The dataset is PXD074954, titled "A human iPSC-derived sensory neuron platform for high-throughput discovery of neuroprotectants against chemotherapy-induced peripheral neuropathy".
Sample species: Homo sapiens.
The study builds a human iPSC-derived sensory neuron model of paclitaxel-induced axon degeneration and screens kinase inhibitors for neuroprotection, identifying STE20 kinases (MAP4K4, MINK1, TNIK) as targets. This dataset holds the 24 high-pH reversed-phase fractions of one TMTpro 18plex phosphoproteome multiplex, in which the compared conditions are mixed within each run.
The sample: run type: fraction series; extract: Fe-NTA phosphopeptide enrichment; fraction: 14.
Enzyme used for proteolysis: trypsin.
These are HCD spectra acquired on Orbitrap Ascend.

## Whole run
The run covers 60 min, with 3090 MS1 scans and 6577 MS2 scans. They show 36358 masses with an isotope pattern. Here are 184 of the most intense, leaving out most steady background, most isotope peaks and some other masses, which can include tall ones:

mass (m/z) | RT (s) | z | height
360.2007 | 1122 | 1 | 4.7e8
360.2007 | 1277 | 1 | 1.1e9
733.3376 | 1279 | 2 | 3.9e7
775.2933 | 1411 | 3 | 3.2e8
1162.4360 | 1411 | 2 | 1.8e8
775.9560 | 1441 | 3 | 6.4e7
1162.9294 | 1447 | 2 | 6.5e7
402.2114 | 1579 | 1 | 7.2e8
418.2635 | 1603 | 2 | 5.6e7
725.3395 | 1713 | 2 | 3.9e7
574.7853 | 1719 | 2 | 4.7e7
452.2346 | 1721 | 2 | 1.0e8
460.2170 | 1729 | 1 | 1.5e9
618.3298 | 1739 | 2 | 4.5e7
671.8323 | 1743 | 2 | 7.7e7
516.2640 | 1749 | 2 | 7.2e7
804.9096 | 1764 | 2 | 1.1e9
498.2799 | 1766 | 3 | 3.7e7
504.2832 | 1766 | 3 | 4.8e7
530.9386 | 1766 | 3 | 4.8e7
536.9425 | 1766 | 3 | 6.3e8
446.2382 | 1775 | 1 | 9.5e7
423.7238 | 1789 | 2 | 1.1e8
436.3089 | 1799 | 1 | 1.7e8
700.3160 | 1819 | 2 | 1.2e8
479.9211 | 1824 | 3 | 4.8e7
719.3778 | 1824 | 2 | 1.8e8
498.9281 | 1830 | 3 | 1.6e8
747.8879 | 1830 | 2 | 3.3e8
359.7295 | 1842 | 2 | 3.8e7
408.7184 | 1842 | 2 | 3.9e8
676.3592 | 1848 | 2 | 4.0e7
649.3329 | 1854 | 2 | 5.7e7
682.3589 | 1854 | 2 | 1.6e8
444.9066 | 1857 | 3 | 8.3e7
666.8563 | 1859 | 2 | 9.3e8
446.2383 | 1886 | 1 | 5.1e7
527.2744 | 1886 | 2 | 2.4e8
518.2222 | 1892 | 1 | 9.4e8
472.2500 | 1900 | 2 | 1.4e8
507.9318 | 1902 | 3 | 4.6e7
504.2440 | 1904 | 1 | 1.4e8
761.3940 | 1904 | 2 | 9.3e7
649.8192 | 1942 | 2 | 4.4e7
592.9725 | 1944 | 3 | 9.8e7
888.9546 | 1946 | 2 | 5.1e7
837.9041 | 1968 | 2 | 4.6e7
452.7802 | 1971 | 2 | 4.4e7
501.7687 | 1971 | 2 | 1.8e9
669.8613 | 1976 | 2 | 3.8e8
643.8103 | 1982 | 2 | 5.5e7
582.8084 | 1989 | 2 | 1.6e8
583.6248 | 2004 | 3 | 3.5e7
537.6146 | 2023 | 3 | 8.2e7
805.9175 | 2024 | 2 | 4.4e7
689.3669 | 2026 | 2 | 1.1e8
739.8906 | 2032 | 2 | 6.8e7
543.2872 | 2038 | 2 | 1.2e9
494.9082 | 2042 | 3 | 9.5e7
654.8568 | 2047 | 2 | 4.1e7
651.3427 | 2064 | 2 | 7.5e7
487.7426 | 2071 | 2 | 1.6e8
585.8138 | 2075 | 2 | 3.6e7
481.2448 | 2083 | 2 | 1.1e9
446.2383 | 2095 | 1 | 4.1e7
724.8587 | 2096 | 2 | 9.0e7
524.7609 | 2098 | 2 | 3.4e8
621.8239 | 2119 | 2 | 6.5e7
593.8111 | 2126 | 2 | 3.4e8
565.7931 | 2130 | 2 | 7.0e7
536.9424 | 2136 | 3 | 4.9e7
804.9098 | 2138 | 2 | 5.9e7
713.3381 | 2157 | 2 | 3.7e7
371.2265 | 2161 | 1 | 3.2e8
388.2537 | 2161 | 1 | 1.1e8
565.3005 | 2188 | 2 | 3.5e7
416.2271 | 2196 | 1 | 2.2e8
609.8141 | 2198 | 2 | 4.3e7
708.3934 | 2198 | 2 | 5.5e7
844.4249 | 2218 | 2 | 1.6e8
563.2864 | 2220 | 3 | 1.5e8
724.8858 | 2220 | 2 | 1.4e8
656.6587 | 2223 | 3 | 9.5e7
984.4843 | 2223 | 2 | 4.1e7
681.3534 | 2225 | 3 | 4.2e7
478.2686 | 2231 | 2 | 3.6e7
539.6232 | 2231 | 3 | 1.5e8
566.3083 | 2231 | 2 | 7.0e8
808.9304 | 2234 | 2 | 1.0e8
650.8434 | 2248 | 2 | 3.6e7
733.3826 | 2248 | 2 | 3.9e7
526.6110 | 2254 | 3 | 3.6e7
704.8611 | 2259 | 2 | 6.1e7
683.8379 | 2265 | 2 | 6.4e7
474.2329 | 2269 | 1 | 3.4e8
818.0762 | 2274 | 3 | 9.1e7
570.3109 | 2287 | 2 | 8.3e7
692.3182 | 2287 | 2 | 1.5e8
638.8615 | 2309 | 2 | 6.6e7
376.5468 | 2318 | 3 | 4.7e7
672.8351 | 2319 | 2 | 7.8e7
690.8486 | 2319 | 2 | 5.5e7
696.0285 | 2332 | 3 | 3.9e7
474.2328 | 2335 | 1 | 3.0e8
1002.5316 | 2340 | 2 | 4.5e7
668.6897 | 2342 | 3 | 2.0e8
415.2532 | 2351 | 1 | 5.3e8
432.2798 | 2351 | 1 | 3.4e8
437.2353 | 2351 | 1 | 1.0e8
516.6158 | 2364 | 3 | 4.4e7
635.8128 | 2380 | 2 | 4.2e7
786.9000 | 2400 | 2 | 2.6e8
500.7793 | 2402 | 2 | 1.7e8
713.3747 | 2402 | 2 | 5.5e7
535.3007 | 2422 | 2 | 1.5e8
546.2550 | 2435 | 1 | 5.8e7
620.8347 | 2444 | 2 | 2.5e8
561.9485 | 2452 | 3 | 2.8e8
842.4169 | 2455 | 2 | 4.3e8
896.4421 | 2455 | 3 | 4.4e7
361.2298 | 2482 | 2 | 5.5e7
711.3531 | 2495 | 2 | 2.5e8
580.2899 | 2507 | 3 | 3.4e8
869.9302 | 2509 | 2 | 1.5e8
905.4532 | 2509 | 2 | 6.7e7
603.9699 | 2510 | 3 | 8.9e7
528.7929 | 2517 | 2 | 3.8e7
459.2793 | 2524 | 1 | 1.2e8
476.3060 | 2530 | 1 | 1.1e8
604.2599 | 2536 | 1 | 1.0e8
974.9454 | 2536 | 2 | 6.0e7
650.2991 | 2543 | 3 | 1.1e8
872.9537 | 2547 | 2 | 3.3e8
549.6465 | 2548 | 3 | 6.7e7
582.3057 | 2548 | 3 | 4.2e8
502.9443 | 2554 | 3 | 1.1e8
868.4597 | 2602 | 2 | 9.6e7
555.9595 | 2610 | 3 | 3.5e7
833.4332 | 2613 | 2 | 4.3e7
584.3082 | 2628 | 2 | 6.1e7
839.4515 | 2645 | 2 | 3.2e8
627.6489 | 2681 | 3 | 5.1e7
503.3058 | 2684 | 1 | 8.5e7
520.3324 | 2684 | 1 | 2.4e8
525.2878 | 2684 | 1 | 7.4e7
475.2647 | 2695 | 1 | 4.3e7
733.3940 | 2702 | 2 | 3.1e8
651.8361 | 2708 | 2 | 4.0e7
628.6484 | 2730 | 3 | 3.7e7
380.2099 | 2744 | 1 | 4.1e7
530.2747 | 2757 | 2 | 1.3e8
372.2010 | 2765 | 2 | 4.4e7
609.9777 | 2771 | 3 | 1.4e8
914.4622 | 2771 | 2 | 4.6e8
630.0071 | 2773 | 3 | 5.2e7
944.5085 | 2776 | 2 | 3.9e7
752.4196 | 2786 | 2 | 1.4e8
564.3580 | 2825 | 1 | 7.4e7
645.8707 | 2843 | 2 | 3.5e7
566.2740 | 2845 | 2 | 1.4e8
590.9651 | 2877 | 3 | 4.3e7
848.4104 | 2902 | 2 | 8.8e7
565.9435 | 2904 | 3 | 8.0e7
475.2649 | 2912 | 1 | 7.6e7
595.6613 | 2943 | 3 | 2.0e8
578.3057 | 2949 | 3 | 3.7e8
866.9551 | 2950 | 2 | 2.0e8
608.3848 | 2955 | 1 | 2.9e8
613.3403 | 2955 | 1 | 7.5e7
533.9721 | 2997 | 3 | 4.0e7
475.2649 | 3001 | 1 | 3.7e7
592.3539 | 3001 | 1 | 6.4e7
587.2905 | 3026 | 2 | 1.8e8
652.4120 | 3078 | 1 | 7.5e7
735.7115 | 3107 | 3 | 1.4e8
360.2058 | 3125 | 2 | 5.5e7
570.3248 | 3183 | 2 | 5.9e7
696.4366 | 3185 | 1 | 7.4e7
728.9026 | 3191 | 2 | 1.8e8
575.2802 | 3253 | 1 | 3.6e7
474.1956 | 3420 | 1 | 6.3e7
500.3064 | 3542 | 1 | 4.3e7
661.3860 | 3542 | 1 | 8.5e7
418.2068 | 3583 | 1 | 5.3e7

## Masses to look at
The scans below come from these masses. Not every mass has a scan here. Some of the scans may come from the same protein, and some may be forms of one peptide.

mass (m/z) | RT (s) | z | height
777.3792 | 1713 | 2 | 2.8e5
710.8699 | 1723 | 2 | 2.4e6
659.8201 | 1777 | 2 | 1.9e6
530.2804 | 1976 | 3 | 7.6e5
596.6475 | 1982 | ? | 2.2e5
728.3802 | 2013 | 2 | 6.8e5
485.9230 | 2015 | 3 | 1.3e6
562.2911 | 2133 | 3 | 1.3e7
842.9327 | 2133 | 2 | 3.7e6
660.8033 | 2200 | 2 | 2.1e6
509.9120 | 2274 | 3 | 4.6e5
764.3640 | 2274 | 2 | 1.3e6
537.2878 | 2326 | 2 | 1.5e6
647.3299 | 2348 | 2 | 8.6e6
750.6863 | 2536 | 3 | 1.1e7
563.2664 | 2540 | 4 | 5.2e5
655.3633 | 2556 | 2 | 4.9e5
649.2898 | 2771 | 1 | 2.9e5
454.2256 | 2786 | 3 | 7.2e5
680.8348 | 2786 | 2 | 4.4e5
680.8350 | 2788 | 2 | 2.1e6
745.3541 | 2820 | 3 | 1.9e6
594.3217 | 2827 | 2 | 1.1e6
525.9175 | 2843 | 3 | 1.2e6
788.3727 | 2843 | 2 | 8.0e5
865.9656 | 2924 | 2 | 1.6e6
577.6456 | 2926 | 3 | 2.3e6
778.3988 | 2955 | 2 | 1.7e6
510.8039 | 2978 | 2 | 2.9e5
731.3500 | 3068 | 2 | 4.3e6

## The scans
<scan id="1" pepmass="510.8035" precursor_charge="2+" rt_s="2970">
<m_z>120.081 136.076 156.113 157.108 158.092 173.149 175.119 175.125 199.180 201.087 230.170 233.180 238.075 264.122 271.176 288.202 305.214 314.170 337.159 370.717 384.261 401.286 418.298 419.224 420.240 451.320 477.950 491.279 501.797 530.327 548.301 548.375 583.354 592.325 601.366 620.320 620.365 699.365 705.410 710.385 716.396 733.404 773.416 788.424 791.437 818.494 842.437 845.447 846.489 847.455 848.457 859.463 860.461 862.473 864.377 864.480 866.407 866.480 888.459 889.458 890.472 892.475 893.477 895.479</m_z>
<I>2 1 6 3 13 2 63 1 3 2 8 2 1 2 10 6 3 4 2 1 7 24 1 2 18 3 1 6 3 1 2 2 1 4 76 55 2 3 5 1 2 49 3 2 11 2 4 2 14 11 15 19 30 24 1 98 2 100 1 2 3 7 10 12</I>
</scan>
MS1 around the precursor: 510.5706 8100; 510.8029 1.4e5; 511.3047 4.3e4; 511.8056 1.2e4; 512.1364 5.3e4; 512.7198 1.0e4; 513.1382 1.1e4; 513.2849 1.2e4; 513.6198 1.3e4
Putative peptide: unidentified

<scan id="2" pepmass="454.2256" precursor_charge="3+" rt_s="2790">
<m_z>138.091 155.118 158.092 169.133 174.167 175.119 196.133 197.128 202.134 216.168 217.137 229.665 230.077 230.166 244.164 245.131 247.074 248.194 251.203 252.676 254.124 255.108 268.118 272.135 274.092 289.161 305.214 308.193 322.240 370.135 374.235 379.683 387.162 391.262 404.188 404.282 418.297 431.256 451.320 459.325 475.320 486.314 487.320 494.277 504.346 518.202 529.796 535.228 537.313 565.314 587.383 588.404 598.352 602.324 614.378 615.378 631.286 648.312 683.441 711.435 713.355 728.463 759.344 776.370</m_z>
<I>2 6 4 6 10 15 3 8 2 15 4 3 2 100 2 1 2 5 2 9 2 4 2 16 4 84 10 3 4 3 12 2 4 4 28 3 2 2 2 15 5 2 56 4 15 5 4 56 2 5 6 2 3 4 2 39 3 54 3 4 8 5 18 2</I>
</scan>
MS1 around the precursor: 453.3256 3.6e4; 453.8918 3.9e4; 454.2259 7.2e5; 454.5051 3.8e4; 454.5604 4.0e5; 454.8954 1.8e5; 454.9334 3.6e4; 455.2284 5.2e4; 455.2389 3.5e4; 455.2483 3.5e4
Putative peptide: (+304.21)-S(+79.97)LQLMDNR (confidence 0.99)
What each peak is: y1-NH3 = 158.092 | y1 = 175.119 | LM-CO internal = 217.137 | DN internal = 230.077 | LM internal = 245.131 | MD internal = 247.074 | y4²⁺ = 268.118 | y2-NH3 = 272.135 | y2 = 289.161 | intact tag = 305.214 | y6-H2O²⁺ = 379.683 | y3-NH3 = 387.162 | y3 = 404.188 | b2-H3PO4 = 487.320 | y4-NH3 = 518.202 | y4 = 535.228 | b3-H3PO4 = 615.378 | y5-NH3 = 631.286 | y5 = 648.312 | b3 = 713.355 | b4-H3PO4 = 728.463 | y6-NH3 = 759.344 | y6 = 776.370

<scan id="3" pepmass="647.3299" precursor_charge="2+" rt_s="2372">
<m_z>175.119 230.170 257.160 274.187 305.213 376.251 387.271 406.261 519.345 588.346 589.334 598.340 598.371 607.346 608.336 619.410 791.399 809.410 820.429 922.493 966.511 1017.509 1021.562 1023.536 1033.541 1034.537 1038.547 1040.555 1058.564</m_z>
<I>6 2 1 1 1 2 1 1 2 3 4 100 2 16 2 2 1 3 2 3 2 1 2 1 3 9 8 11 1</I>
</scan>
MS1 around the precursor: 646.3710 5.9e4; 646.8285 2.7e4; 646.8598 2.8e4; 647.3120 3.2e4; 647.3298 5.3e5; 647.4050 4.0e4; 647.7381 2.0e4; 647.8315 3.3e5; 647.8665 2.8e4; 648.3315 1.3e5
Putative peptide: (+304.21)-AYS(+79.97)NSIVR (confidence 0.98)
What each peak is: y1 = 175.119 | y2-NH3 = 257.160 | y2 = 274.187 | intact tag = 305.213 | b1 = 376.251 | y3 = 387.271 | y5 = 588.346 | precursor-H3PO4²⁺ = 598.340 | b3-H3PO4 = 608.336 | b5-H3PO4 = 809.410 | y7-H3PO4 = 820.429 | b6-H3PO4 = 922.493 | b7-H3PO4 = 1021.562

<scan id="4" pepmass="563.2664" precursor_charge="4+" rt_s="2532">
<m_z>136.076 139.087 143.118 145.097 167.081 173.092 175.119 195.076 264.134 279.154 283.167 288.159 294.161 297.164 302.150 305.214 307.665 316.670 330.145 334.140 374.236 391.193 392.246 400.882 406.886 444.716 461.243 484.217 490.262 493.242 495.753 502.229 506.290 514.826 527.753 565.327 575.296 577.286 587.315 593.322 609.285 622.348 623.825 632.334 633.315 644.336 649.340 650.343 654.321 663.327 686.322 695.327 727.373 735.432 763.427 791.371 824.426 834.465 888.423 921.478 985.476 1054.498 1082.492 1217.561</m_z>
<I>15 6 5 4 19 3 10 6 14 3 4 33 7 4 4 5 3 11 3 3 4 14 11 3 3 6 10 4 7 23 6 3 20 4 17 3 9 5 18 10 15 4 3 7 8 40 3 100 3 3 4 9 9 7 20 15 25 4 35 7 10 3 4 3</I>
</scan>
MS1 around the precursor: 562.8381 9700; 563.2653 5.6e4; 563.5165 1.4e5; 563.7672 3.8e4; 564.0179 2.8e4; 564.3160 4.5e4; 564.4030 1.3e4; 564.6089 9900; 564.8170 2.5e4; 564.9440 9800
Putative peptide: (+304.21)-SNSGLATYS(+79.97)PPM(+15.99)GPVSER (confidence 0.99)
What each peak is: immonium Y = 136.076 | AT-CO internal = 145.097 | AT internal = 173.092 | y1 = 175.119 | y5²⁺ = 294.161 | intact tag = 305.214 | y3 = 391.193 | b1 = 392.246 | y8²⁺ = 444.716 | y9-CH4SO²⁺ = 461.243 | y4 = 490.262 | y9²⁺ = 493.242 | b2 = 506.290 | y10-H3PO4²⁺ = 527.753 | a3 = 565.327 | y5 = 587.315 | b3 = 593.322 | y11-H3PO4²⁺ = 609.285 | a4 = 622.348 | b4-H2O = 632.334 | b4-NH3 = 633.315 | y6 = 644.336 | b4 = 650.343 | y13-H3PO4²⁺ = 695.327 | y7-CH4SO = 727.373 | a5 = 735.432 | b5 = 763.427 | y7 = 791.371 | y8-CH4SO = 824.426 | b6 = 834.465 | y8 = 888.423 | y9-CH4SO = 921.478 | y9 = 985.476 | y10-H3PO4 = 1054.498 | y11-H3PO4 = 1217.561

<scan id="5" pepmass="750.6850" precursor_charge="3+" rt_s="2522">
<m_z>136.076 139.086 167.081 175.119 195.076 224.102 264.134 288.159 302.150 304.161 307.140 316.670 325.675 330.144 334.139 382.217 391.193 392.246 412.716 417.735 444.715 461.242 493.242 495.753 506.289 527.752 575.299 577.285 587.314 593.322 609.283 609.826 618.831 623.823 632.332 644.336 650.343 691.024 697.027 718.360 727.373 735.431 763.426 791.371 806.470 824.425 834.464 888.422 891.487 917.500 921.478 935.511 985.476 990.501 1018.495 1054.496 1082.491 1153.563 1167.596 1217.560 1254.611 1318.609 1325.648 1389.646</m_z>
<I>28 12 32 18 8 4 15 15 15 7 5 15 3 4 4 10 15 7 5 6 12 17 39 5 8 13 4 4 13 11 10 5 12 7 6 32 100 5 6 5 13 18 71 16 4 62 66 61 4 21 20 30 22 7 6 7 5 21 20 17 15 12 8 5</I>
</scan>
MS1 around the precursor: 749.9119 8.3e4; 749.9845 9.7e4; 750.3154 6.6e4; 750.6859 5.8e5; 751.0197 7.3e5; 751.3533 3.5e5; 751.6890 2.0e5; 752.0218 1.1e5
The same neutral mass as scan 4, in a different charge state and at about the same time. Shared peaks include that scan's y3, y5, y6, y7, y8, y8²⁺, y9 and y9²⁺.
Putative peptide: (+304.21)-SNSGLATYS(+79.97)PPM(+15.99)GPVSER (confidence 0.99)
What each peak is: immonium Y = 136.076 | y1 = 175.119 | y2 = 304.161 | y3 = 391.193 | b1 = 392.246 | y8-CH4SO²⁺ = 412.716 | y8²⁺ = 444.715 | y9-CH4SO²⁺ = 461.242 | y9²⁺ = 493.242 | b2 = 506.289 | y10-H3PO4²⁺ = 527.752 | y5 = 587.314 | b3 = 593.322 | y11-H3PO4²⁺ = 609.283 | b4-H2O = 632.332 | y6 = 644.336 | b4 = 650.343 | y7-CH4SO = 727.373 | a5 = 735.431 | b5 = 763.426 | y7 = 791.371 | a6 = 806.470 | y8-CH4SO = 824.425 | b6 = 834.464 | y8 = 888.422 | b7-H2O = 917.500 | y9-CH4SO = 921.478 | b7 = 935.511 | y9 = 985.476 | y10-H3PO4 = 1054.496 | b9-H3PO4 = 1167.596 | y11-H3PO4 = 1217.560 | y12-H3PO4 = 1318.609 | y13-H3PO4 = 1389.646

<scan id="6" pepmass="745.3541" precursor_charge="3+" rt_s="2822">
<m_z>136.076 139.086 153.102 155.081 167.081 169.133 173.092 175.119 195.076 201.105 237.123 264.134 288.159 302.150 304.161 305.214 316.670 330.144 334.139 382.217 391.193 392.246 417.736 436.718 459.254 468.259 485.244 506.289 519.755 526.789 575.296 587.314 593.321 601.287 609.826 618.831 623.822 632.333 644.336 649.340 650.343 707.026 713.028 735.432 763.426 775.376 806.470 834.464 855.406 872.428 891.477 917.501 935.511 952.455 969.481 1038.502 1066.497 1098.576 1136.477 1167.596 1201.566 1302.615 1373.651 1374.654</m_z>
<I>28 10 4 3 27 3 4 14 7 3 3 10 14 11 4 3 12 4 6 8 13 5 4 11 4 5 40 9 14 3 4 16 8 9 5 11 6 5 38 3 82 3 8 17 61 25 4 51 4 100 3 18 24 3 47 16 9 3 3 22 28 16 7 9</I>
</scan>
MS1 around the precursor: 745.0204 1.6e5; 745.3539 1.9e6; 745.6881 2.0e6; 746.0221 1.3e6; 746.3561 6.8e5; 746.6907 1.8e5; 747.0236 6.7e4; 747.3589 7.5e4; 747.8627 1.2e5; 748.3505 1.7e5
Against scan 5, the neutral mass is about 15.99 Da lighter. The peaks in common include scan 5's b5, b6, b7, y1, y2, y3, y5 and y6. Moved by the same mass, divided by the ion's charge: that scan's y7 to 775.376, y8 to 872.428, y8²⁺ to 436.718, y9 to 969.481, y9²⁺ to 485.244.
Putative peptide: (+304.21)-SNSGLATYS(+79.97)PPMGPVSER (confidence 0.99)
What each peak is: immonium Y = 136.076 | GP internal = 155.081 | AT internal = 173.092 | y1 = 175.119 | y4-NH3²⁺ = 237.123 | y2 = 304.161 | intact tag = 305.214 | y3 = 391.193 | b1 = 392.246 | y8²⁺ = 436.718 | y9²⁺ = 485.244 | b2 = 506.289 | y10-H3PO4²⁺ = 519.755 | y5 = 587.314 | b3 = 593.321 | y11-H3PO4²⁺ = 601.287 | b4-H2O = 632.333 | y6 = 644.336 | b4 = 650.343 | a5 = 735.432 | b5 = 763.426 | y7 = 775.376 | a6 = 806.470 | b6 = 834.464 | y8-NH3 = 855.406 | y8 = 872.428 | b7-H2O = 917.501 | b7 = 935.511 | y9-NH3 = 952.455 | y9 = 969.481 | y10-H3PO4 = 1038.502 | b8 = 1098.576 | y10 = 1136.477 | b9-H3PO4 = 1167.596 | y11-H3PO4 = 1201.566 | y12-H3PO4 = 1302.615 | y13-H3PO4 = 1373.651 | y13-H3PO4 M+1 = 1374.654

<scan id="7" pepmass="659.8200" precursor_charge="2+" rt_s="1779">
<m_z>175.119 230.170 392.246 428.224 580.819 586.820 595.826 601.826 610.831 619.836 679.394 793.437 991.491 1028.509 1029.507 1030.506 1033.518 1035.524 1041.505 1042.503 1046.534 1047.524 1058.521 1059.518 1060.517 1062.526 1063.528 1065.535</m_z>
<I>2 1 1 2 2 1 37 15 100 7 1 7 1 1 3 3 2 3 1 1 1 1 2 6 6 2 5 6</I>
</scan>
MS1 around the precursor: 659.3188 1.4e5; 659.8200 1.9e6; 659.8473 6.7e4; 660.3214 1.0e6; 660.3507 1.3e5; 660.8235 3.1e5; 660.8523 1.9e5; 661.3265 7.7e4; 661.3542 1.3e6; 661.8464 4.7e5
Putative peptide: (+304.21)-SLSSNPS(+79.97)SR (confidence 0.55) or (+304.21)-SLSSNPSS(+79.97)R (confidence 0.45)
What each peak is, assuming the first: y1 = 175.119 | b1 = 392.246 | y4-H3PO4 = 428.224 | precursor-H3PO4²⁺ = 610.831 | b4 = 679.394 | b5 = 793.437 | b8-H3PO4 = 1046.534

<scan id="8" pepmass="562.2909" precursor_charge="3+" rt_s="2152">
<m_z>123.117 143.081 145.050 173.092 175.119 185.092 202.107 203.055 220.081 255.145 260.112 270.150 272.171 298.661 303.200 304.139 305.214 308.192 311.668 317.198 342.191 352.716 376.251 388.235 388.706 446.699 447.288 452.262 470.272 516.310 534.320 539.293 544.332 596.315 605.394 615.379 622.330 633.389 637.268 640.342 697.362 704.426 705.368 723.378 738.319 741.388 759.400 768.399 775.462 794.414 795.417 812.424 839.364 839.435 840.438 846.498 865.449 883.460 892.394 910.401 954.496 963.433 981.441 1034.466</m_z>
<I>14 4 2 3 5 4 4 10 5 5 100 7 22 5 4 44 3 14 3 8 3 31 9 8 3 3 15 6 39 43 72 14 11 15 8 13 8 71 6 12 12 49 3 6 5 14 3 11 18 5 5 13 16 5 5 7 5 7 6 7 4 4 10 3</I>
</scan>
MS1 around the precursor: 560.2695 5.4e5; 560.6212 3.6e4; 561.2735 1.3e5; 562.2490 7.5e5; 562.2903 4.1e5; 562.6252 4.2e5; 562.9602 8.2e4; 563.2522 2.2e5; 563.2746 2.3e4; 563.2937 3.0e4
Putative peptide: (+304.21)-AASVAAATTS(+79.97)PTPR (confidence 0.98)
What each peak is: AA internal = 143.081 | AT internal = 173.092 | y1 = 175.119 | y2-NH3 = 255.145 | y5-H3PO4²⁺ = 270.150 | y2 = 272.171 | intact tag = 305.214 | b1 = 376.251 | y8-H2O²⁺ = 446.699 | b2 = 447.288 | y4-H2O = 452.262 | y4 = 470.272 | b3-H2O = 516.310 | b3 = 534.320 | y5-H3PO4 = 539.293 | a4 = 605.394 | b4-H2O = 615.379 | b4 = 633.389 | y5 = 637.268 | y6-H3PO4 = 640.342 | b5 = 704.426 | y6 = 738.319 | y7-H3PO4 = 741.388 | b6 = 775.462 | y8-H3PO4 = 812.424 | y7 = 839.364 | b7 = 846.498 | y9-H3PO4 = 883.460 | y8-H2O = 892.394 | y8 = 910.401 | y10-H3PO4 = 954.496 | y9-H2O = 963.433 | y9 = 981.441 | y10-H2O = 1034.466

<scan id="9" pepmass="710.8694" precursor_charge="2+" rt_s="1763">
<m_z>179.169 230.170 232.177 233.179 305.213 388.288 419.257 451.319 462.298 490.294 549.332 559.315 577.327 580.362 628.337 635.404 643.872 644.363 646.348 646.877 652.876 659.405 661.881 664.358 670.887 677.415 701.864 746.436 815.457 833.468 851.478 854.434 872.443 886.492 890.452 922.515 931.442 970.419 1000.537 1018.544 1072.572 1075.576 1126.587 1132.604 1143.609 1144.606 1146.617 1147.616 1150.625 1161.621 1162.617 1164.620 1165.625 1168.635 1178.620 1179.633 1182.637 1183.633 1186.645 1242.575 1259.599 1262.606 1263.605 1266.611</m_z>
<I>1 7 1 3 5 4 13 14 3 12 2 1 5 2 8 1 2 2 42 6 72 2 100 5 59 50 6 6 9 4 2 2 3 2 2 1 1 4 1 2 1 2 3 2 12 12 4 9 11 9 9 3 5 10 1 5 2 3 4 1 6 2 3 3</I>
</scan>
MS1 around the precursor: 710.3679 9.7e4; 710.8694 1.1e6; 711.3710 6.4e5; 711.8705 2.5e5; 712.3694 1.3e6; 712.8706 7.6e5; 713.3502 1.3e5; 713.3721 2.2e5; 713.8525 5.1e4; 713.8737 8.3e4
Putative peptide: (+304.21)-NASS(+79.97)PEK(+304.21) (confidence 0.99)
What each peak is: intact tag = 305.213 | b1 = 419.257 | y1 = 451.319 | a2 = 462.298 | b2 = 490.294 | a3 = 549.332 | b3-H2O = 559.315 | b3 = 577.327 | y2 = 580.362 | b4-H3PO4 = 646.348 | y3-H2O = 659.405 | precursor-H3PO4²⁺ = 661.881 | y3 = 677.415 | precursor-H2O²⁺ = 701.864 | y4-H3PO4 = 746.436 | y5-H3PO4 = 833.468 | b6-H3PO4 = 872.443 | y5 = 931.442 | b6 = 970.419

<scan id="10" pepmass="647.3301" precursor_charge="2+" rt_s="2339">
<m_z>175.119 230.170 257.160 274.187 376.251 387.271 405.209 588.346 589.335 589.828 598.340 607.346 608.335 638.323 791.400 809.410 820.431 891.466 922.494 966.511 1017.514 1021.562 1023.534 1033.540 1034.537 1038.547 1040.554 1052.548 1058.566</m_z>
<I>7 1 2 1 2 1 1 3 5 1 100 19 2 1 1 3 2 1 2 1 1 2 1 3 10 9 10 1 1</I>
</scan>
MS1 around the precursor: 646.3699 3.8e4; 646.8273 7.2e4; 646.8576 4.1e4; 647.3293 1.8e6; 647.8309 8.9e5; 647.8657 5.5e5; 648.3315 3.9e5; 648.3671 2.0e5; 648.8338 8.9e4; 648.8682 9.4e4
Same precursor as scan 3. Shared peaks include scan 3's b1, y1, y2, y3 and y5.
Putative peptide: (+304.21)-AYS(+79.97)NSIVR (confidence 0.98)
What each peak is: y1 = 175.119 | y2-NH3 = 257.160 | y2 = 274.187 | b1 = 376.251 | y3 = 387.271 | y5 = 588.346 | precursor-H3PO4²⁺ = 598.340 | b3-H3PO4 = 608.335 | precursor-H2O²⁺ = 638.323 | b5-H3PO4 = 809.410 | y7-H3PO4 = 820.431 | b6-H3PO4 = 922.494 | b7-H3PO4 = 1021.562

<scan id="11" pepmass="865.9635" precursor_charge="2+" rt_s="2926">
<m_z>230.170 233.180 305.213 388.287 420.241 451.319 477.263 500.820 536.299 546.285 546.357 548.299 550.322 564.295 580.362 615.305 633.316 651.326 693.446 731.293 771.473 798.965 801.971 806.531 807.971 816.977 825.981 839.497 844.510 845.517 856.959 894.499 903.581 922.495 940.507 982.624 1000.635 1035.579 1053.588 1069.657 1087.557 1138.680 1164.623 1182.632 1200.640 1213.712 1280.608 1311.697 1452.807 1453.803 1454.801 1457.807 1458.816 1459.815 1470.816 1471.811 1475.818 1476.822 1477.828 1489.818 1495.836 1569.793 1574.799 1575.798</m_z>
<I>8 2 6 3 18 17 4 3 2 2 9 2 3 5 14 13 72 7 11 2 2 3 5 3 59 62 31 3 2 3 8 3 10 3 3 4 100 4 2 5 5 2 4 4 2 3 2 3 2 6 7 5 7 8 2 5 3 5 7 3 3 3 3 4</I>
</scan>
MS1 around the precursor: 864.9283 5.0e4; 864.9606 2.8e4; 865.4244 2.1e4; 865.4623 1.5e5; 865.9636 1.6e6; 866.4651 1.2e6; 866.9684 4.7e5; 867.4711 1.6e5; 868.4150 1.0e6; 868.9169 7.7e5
Putative peptide: (+304.21)-DGSS(+79.97)PPLLEK(+304.21) (confidence 0.99)
What each peak is: intact tag = 305.213 | b1 = 420.241 | y1 = 451.319 | b2 = 477.263 | y6²⁺ = 500.820 | a3 = 536.299 | b3-H2O = 546.285 | PPLLE internal = 550.322 | b3 = 564.295 | y2 = 580.362 | b4-H3PO4 = 633.316 | y3 = 693.446 | b4 = 731.293 | y4 = 806.531 | precursor-H3PO4²⁺ = 816.977 | precursor-H2O²⁺ = 856.959 | y5 = 903.581 | b7-H3PO4 = 940.507 | y6-H2O = 982.624 | y6 = 1000.635 | b8-H3PO4 = 1053.588 | y7-H3PO4 = 1069.657 | b9-H3PO4 = 1182.632 | y9-H3PO4 = 1213.712 | b9 = 1280.608 | y9 = 1311.697

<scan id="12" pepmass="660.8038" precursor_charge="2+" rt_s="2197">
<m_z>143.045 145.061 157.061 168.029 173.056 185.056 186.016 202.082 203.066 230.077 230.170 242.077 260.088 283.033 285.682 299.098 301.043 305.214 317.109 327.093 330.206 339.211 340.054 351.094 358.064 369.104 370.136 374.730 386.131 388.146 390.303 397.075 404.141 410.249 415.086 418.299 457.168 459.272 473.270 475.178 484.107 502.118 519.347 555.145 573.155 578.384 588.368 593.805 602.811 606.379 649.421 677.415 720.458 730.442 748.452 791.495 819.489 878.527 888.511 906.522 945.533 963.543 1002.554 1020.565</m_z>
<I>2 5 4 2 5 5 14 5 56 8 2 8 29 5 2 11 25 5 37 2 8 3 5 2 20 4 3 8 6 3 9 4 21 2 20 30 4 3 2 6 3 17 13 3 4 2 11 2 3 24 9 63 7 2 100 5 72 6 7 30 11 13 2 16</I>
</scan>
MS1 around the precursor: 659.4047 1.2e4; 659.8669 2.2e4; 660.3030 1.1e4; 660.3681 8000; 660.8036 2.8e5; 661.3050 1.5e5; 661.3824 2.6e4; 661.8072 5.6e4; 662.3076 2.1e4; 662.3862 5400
Putative peptide: (+304.21)-ITSAAASGGDS(+79.97) (confidence 0.99)
What each peak is: SG internal = 145.061 | GD internal = 173.056 | y1 = 186.016 | SGG internal = 202.082 | y2-H3PO4 = 203.066 | GGD internal = 230.077 | y3-H3PO4 = 260.088 | y2-H2O = 283.033 | y2 = 301.043 | intact tag = 305.214 | y4-H3PO4 = 317.109 | y3-H2O = 340.054 | y3 = 358.064 | a1 = 390.303 | y4-H2O = 397.075 | y5-H3PO4 = 404.141 | y4 = 415.086 | b1 = 418.299 | y6-H3PO4 = 475.178 | y5-H2O = 484.107 | y5 = 502.118 | b2 = 519.347 | y6-H2O = 555.145 | y6 = 573.155 | a3 = 578.384 | b3-H2O = 588.368 | b3 = 606.379 | a4 = 649.421 | b4 = 677.415 | a5 = 720.458 | b5-H2O = 730.442 | b5 = 748.452 | a6 = 791.495 | b6 = 819.489 | a7 = 878.527 | b7-H2O = 888.511 | b7 = 906.522 | b8-H2O = 945.533 | b8 = 963.543 | b9-H2O = 1002.554 | b9 = 1020.565

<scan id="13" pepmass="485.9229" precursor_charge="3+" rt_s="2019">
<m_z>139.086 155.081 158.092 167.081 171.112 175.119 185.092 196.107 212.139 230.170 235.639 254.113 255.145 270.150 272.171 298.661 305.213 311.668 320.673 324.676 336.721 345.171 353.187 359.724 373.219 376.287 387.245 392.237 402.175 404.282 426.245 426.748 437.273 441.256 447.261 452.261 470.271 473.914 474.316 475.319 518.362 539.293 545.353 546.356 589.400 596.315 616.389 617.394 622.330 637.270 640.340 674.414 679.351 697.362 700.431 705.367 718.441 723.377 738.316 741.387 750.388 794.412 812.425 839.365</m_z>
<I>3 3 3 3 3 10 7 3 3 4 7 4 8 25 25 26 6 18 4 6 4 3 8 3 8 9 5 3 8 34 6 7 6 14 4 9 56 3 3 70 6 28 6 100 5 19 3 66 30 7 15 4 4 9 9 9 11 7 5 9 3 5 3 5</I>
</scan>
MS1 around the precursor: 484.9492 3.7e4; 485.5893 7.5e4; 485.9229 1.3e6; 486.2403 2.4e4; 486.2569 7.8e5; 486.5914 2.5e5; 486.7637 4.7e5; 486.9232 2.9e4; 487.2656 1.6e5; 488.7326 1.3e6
Against scan 8, this peptide measures about 229.10 Da lighter. The peaks in common include that scan's y1, y2, y4, y5, y6 and y7. Moved by the same mass: scan 8's b4 to 404.282 (b1 here), b5 to 475.319 (b2 here), b6 to 546.356 (b3 here), b7 to 617.394 (b4 here).
Putative peptide: (+304.21)-VAAATTS(+79.97)PTPR (confidence 0.99)
What each peak is: y1-NH3 = 158.092 | y1 = 175.119 | y4²⁺ = 235.639 | y2-NH3 = 255.145 | y5-H3PO4²⁺ = 270.150 | y2 = 272.171 | intact tag = 305.213 | y6-H3PO4²⁺ = 320.673 | y3 = 373.219 | a1 = 376.287 | b1 = 404.282 | y4-H2O = 452.261 | y4 = 470.271 | b2 = 475.319 | a3 = 518.362 | y5-H3PO4 = 539.293 | b3 = 546.356 | a4 = 589.400 | b4 = 617.394 | y5 = 637.270 | y6-H3PO4 = 640.340 | b5-H2O = 700.431 | b5 = 718.441 | y6 = 738.316 | y7-H3PO4 = 741.387 | y8-H3PO4 = 812.425 | y7 = 839.365

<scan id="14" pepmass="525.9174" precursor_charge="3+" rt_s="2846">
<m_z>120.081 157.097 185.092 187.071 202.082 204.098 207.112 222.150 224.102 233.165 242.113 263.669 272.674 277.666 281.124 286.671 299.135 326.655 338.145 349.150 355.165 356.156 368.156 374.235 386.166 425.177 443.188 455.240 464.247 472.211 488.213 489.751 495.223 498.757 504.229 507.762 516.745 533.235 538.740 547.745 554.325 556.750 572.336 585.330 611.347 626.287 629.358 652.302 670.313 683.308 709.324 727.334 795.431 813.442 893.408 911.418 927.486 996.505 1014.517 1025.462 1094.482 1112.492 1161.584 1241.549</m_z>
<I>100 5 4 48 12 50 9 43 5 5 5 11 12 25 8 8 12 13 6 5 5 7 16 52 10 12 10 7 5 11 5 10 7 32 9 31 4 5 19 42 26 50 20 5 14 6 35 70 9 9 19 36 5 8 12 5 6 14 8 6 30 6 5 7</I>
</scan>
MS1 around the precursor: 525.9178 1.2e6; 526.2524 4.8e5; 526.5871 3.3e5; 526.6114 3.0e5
Putative peptide: (+304.21)-S(+79.97)PTGPSNSFLAN (confidence 0.99)
What each peak is: immonium F = 120.081 | PS-CO internal = 157.097 | PS internal = 185.092 | y2-NH3 = 187.071 | SN internal = 202.082 | y2 = 204.098 | GPS-H2O internal = 224.102 | GPS internal = 242.113 | PSN-H2O internal = 281.124 | PSN internal = 299.135 | NSF internal = 349.150 | GPSN internal = 356.156 | PSNS internal = 386.166 | y4 = 464.247 | b1 = 472.211 | PSNSF internal = 533.235 | b3-H3PO4 = 572.336 | b4-H3PO4 = 629.358 | b3-H2O = 652.302 | b3 = 670.313 | b4-H2O = 709.324 | b4 = 727.334 | b6-H3PO4 = 813.442 | b6-H2O = 893.408 | b6 = 911.418 | b7-H3PO4 = 927.486 | b8-H3PO4 = 1014.517 | b7 = 1025.462 | b8-H2O = 1094.482 | b8 = 1112.492 | b9-H3PO4 = 1161.584 | b9-H2O = 1241.549

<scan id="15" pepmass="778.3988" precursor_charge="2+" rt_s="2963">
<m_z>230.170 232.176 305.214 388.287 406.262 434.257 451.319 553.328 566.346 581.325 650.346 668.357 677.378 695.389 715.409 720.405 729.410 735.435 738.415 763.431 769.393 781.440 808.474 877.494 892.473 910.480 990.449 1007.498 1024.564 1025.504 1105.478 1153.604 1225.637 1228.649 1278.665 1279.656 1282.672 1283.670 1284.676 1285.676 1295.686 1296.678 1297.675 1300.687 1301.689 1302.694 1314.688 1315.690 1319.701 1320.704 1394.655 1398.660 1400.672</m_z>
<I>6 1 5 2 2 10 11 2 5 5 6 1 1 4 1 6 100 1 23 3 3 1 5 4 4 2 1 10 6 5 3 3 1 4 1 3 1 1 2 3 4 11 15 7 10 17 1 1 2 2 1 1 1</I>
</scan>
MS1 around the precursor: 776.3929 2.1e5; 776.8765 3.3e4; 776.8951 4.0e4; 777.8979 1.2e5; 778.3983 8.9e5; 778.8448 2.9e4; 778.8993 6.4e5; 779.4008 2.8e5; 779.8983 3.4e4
Putative peptide: (+304.21)-EFS(+79.97)LDEK(+304.21) (confidence 0.25) or (+304.21)-EFS(+79.97)DLEK(+304.21) (confidence 0.20) or something unlisted (confidence 0.55)
What each peak is, assuming the first: intact tag = 305.214 | a1 = 406.262 | b1 = 434.257 | y1 = 451.319 | a2 = 553.328 | b2 = 581.325 | b3-H3PO4 = 650.346 | y3-H2O = 677.378 | y3 = 695.389 | precursor-H3PO4²⁺ = 729.410 | b4-H3PO4 = 763.431 | precursor-H2O²⁺ = 769.393 | y4 = 808.474 | y5-H3PO4 = 877.494 | b6-H3PO4 = 1007.498 | y6-H3PO4 = 1024.564 | b6 = 1105.478

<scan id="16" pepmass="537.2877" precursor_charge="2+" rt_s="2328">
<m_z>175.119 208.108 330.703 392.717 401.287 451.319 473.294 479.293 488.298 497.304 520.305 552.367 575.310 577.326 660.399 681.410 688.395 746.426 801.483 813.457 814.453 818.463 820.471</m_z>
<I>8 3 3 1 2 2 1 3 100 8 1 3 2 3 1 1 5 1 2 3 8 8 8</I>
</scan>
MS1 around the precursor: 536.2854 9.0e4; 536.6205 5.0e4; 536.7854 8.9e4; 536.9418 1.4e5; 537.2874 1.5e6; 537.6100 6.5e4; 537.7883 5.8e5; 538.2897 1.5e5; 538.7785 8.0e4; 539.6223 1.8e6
Putative peptide: (+304.21)-GSGS(+79.97)LLR (confidence 0.60) or (+304.21)-GS(+79.97)GSLLR (confidence 0.35)
What each peak is, assuming the first: y1 = 175.119 | y3 = 401.287 | precursor-H3PO4²⁺ = 488.298 | b4-H3PO4 = 575.310 | b5-H3PO4 = 688.395 | b6-H3PO4 = 801.483

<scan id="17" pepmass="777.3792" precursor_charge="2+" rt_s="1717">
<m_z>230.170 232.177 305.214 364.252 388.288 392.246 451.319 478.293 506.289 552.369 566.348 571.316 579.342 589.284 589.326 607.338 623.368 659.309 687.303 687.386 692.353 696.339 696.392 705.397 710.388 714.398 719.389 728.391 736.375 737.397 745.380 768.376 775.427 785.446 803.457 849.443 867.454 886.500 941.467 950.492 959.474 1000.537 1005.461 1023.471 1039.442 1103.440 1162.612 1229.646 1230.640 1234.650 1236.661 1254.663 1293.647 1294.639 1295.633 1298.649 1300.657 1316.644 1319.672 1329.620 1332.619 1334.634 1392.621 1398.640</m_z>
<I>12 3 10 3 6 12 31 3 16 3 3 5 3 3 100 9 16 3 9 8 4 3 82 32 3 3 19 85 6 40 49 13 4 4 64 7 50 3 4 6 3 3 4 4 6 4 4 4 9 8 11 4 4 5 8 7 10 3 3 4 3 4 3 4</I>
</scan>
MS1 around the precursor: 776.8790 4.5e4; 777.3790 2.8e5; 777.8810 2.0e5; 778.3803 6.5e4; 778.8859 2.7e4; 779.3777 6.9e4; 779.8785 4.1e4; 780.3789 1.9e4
Putative peptide: (+304.21)-SNT(+79.97)PM(+15.99)GDK(+304.21) (confidence 0.99)
What each peak is: intact tag = 305.214 | a1 = 364.252 | b1 = 392.246 | y1 = 451.319 | a2 = 478.293 | b2 = 506.289 | y2 = 566.348 | b3-H3PO4 = 589.326 | y3 = 623.368 | a3 = 659.309 | b3 = 687.303 | precursor-H3PO4²⁺ = 728.391 | precursor-CH4SO²⁺ = 745.380 | precursor-H2O²⁺ = 768.376 | y5-CH4SO = 803.457 | y5-H2O = 849.443 | y5 = 867.454 | y6-H3PO4 = 950.492 | b7-H3PO4 = 1005.461 | b7-CH4SO = 1039.442 | b7 = 1103.440

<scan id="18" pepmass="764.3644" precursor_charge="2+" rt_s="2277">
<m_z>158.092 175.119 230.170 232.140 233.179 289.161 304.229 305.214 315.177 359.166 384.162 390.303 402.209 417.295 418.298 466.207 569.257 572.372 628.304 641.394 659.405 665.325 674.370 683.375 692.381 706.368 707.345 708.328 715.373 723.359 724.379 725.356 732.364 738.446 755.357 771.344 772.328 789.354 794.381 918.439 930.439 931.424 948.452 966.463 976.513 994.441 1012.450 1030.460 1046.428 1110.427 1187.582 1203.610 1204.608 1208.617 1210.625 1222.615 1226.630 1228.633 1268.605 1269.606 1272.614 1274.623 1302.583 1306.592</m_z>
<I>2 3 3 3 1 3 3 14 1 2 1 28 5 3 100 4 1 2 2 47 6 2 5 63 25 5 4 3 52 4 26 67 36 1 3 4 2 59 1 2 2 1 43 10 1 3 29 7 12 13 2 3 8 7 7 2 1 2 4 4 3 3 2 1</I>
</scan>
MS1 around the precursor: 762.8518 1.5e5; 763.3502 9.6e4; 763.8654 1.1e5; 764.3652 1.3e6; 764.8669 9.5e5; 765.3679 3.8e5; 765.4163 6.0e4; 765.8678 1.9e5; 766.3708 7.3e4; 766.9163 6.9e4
Putative peptide: (+304.21)-IPGS(+79.97)PPESM(+15.99)GR (confidence 0.99)
What each peak is: y1-NH3 = 158.092 | y1 = 175.119 | y2 = 232.140 | intact tag = 305.214 | y3-CH4SO = 315.177 | a1 = 390.303 | y4-CH4SO = 402.209 | b1 = 418.298 | y4 = 466.207 | b3 = 572.372 | y6-CH4SO = 628.304 | b4-H3PO4 = 641.394 | precursor-H3PO4²⁺ = 715.373 | y7-CH4SO = 725.356 | precursor-CH4SO²⁺ = 732.364 | b5-H3PO4 = 738.446 | precursor-H2O²⁺ = 755.357 | y7-H2O = 771.344 | y7-NH3 = 772.328 | y7 = 789.354 | y10-H3PO4 = 1012.450 | y10-CH4SO = 1046.428 | y10 = 1110.427

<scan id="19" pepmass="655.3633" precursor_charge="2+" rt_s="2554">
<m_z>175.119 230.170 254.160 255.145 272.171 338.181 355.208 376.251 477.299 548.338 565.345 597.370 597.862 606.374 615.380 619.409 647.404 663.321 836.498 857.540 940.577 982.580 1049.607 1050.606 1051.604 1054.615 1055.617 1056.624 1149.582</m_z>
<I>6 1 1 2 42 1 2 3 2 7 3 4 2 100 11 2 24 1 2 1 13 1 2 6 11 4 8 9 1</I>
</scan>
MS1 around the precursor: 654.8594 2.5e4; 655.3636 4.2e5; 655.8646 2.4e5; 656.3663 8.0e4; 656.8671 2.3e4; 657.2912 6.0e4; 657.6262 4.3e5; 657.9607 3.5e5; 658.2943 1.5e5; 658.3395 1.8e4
Putative peptide: (+304.21)-ATAVPLT(+79.97)PR (confidence 0.99)
What each peak is: y1 = 175.119 | y2-H2O = 254.160 | y2-NH3 = 255.145 | y2 = 272.171 | y3-H3PO4 = 355.208 | b1 = 376.251 | b2 = 477.299 | b3 = 548.338 | y5-H3PO4 = 565.345 | precursor-H3PO4²⁺ = 606.374 | a4 = 619.409 | b4 = 647.404 | y5 = 663.321 | y8-H3PO4 = 836.498 | b6 = 857.540 | b7-H3PO4 = 940.577

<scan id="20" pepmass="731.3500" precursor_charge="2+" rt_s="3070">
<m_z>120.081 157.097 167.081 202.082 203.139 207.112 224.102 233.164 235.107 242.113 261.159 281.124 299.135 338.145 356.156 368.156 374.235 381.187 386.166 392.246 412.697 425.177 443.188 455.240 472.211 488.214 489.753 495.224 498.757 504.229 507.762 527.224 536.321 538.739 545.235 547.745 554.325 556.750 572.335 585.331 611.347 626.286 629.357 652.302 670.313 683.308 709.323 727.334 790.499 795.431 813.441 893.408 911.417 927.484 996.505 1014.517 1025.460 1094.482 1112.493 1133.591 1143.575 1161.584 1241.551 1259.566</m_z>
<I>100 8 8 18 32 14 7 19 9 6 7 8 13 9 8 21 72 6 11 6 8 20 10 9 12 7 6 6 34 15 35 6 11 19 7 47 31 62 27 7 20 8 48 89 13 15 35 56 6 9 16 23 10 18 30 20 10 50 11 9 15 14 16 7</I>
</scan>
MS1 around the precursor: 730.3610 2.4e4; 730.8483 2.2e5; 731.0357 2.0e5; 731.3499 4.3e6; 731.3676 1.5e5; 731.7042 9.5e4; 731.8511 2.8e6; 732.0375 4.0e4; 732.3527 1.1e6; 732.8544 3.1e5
Compared with scan 14, this peptide measures about 114.04 Da lighter. Shared peaks include that scan's b1, b3, b4, b6, b7 and b8.
Putative peptide: (+304.21)-S(+79.97)PTGPSNSFLA (confidence 0.99)
What each peak is: immonium F = 120.081 | SN internal = 202.082 | y2 = 203.139 | SF-CO internal = 207.112 | GPS-H2O internal = 224.102 | FL-CO internal = 233.164 | SF internal = 235.107 | GPS internal = 242.113 | FL internal = 261.159 | PSN-H2O internal = 281.124 | PSN internal = 299.135 | GPSN internal = 356.156 | PSNS internal = 386.166 | b1 = 472.211 | b3-H3PO4 = 572.335 | b4-H3PO4 = 629.357 | b3-H2O = 652.302 | b3 = 670.313 | b4-H2O = 709.323 | b4 = 727.334 | b6-H3PO4 = 813.441 | b6-H2O = 893.408 | b6 = 911.417 | b7-H3PO4 = 927.484 | b8-H3PO4 = 1014.517 | b7 = 1025.460 | b8-H2O = 1094.482 | b8 = 1112.493 | b9-H3PO4 = 1161.584 | b9-H2O = 1241.551 | b9 = 1259.566

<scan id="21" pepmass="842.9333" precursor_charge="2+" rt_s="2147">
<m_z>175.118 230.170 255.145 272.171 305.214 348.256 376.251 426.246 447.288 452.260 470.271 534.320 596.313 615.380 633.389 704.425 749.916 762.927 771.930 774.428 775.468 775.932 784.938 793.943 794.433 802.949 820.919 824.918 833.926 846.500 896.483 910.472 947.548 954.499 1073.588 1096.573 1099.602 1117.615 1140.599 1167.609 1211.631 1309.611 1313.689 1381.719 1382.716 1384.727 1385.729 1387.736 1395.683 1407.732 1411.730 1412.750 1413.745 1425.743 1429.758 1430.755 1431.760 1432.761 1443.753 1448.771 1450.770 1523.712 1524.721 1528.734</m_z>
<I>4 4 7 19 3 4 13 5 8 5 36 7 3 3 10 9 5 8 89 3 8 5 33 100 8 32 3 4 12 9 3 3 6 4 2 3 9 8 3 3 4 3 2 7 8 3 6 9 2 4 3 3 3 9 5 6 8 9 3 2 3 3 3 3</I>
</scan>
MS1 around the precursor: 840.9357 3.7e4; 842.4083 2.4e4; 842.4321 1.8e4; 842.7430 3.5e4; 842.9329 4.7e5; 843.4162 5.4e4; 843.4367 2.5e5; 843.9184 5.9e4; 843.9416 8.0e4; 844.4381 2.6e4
Same neutral mass as scan 8, in a different charge state and at about the same time. Recurring here: scan 8's b3, b4, b5, b6, b7, y1, y2 and y4.
Putative peptide: (+304.21)-AASVAAATTS(+79.97)PTPR (confidence 0.95)
What each peak is: y1 = 175.118 | y2-NH3 = 255.145 | y2 = 272.171 | intact tag = 305.214 | a1 = 348.256 | b1 = 376.251 | b2 = 447.288 | y4-H2O = 452.260 | y4 = 470.271 | b3 = 534.320 | b4-H2O = 615.380 | b4 = 633.389 | b5 = 704.425 | b6 = 775.468 | precursor-H3PO4²⁺ = 793.943 | precursor-H2O²⁺ = 833.926 | b7 = 846.500 | b8 = 947.548 | y10-H3PO4 = 954.499 | b10-H3PO4 = 1117.615 | y12-H3PO4 = 1140.599 | y13-H3PO4 = 1211.631 | y13 = 1309.611 | b12-H2O = 1395.683

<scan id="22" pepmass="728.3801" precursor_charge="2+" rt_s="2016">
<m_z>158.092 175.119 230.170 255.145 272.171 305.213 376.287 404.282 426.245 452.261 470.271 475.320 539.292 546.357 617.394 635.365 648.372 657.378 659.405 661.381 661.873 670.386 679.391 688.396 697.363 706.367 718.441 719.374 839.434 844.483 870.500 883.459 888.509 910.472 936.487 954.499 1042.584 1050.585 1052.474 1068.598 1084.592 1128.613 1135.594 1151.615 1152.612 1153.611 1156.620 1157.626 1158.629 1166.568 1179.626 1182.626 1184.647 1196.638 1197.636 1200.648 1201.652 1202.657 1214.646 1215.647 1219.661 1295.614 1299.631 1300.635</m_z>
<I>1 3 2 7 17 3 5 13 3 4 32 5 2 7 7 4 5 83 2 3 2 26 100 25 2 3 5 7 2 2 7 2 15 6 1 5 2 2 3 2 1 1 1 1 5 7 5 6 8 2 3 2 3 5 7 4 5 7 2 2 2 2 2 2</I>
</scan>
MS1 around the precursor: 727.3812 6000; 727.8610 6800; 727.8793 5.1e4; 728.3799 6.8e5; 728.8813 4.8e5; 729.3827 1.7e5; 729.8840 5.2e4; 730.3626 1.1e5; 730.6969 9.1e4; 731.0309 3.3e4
Same neutral mass as scan 13, in a different charge state and at about the same time. The peaks in common include scan 13's b1, b2, b3, b4, b5, y1, y2 and y4.
Putative peptide: (+304.21)-VAAATTS(+79.97)PTPR (confidence 0.98)
What each peak is: y1-NH3 = 158.092 | y1 = 175.119 | y2-NH3 = 255.145 | y2 = 272.171 | intact tag = 305.213 | a1 = 376.287 | b1 = 404.282 | y4-H2O = 452.261 | y4 = 470.271 | b2 = 475.320 | y5-H3PO4 = 539.292 | b3 = 546.357 | b4 = 617.394 | precursor-H3PO4²⁺ = 679.391 | b5 = 718.441 | precursor-H2O²⁺ = 719.374 | y9-H3PO4 = 883.459 | b7-H3PO4 = 888.509 | y10-H3PO4 = 954.499 | y10 = 1052.474 | b9-H2O = 1166.568

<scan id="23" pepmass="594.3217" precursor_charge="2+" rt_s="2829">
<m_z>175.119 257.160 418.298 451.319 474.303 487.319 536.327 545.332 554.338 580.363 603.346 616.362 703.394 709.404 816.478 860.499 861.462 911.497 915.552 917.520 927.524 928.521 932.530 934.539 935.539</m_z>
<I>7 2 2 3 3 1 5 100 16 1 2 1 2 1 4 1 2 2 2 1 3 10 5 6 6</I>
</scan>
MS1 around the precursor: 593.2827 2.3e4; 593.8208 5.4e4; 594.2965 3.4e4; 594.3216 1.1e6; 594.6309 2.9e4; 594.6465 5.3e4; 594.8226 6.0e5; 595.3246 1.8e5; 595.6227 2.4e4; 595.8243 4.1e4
Putative peptide: (+304.21)-IS(+79.97)ESLVR (confidence 0.99)
What each peak is: y1 = 175.119 | y2-NH3 = 257.160 | b1 = 418.298 | y4 = 474.303 | b2-H3PO4 = 487.319 | precursor-H3PO4²⁺ = 545.332 | y5 = 603.346 | b3-H3PO4 = 616.362 | b4-H3PO4 = 703.394 | b5-H3PO4 = 816.478 | b6-H3PO4 = 915.552

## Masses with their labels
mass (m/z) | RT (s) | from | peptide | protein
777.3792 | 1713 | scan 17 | (+304.21)-SNT(+79.97)PM(+15.99)GDK(+304.21) | UBR4
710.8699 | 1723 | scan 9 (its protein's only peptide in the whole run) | (+304.21)-NASS(+79.97)PEK(+304.21) | TPX2 (rests on one peptide)
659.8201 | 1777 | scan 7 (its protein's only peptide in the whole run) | (+304.21)-SLSSNPS(+79.97)SR (site uncertain) | MAST3 (or a close relative) (rests on one peptide)
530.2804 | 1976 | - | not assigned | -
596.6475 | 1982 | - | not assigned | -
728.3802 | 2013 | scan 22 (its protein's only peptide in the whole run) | (+304.21)-VAAATTS(+79.97)PTPR | ZNF652 (rests on one peptide)
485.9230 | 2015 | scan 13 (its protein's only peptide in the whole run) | (+304.21)-VAAATTS(+79.97)PTPR | ZNF652 (rests on one peptide)
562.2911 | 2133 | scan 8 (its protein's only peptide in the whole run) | (+304.21)-AASVAAATTS(+79.97)PTPR | ZNF652 (rests on one peptide)
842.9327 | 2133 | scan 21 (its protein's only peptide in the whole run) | (+304.21)-AASVAAATTS(+79.97)PTPR | ZNF652 (rests on one peptide)
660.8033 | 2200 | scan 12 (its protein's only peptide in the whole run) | (+304.21)-ITSAAASGGDS(+79.97) | GRAMD4 (rests on one peptide)
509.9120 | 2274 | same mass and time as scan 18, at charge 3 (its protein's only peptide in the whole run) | (+304.21)-IPGS(+79.97)PPESM(+15.99)GR | GDI2 (rests on one peptide)
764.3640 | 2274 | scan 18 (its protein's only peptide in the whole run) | (+304.21)-IPGS(+79.97)PPESM(+15.99)GR | GDI2 (rests on one peptide)
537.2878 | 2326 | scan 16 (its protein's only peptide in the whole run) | (+304.21)-GSGS(+79.97)LLR (site uncertain) | CBL (rests on one peptide)
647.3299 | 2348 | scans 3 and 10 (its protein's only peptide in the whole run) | (+304.21)-AYS(+79.97)NSIVR | WDR13 (rests on one peptide)
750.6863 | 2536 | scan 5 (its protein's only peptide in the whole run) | (+304.21)-SNSGLATYS(+79.97)PPM(+15.99)GPVSER | NF1 (rests on one peptide)
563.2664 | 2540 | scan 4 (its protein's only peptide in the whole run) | (+304.21)-SNSGLATYS(+79.97)PPM(+15.99)GPVSER | NF1 (rests on one peptide)
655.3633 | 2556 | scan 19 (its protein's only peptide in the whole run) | (+304.21)-ATAVPLT(+79.97)PR | EEPD1 (rests on one peptide)
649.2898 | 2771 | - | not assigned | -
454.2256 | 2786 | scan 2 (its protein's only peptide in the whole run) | (+304.21)-S(+79.97)LQLMDNR | DOCK5 (rests on one peptide)
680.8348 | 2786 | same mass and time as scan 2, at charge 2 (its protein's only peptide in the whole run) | (+304.21)-S(+79.97)LQLMDNR | DOCK5 (rests on one peptide)
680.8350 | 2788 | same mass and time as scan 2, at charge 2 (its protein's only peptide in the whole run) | (+304.21)-S(+79.97)LQLMDNR | DOCK5 (rests on one peptide)
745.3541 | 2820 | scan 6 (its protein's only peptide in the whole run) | (+304.21)-SNSGLATYS(+79.97)PPMGPVSER | NF1 (rests on one peptide)
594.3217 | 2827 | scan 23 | (+304.21)-IS(+79.97)ESLVR | UBR4
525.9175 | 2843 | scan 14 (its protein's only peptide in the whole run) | (+304.21)-S(+79.97)PTGPSNSFLAN | RBM17 (rests on one peptide)
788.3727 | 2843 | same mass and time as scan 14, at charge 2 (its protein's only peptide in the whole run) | (+304.21)-S(+79.97)PTGPSNSFLAN | RBM17 (rests on one peptide)
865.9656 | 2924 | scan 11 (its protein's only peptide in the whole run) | (+304.21)-DGSS(+79.97)PPLLEK(+304.21) | BCOR (rests on one peptide)
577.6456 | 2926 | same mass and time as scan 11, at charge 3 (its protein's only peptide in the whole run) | (+304.21)-DGSS(+79.97)PPLLEK(+304.21) | BCOR (rests on one peptide)
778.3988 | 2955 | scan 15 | (+304.21)-EFS(+79.97)LDEK(+304.21) (only a guess) | -
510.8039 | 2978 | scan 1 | not assigned | -
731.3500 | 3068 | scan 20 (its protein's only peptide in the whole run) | (+304.21)-S(+79.97)PTGPSNSFLA | RBM17 (rests on one peptide)

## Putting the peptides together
- Scans 8, 13, 21 and 22: 2 peptides of Zinc finger protein 652 (ZNF652, Q9Y2D9). These scans cover residues 195-208 of its 606 residues.
- Scans 14 and 20: 2 peptides of Splicing factor 45 (RBM17, Q96I25). These scans cover residues 222-233 of its 401 residues.
- Scans 17 and 23: 2 peptides of E3 ubiquitin-protein ligase UBR4 (UBR4, Q5T4S7). These scans cover residues 1751-1757 and 2722-2729 of its 5183 residues.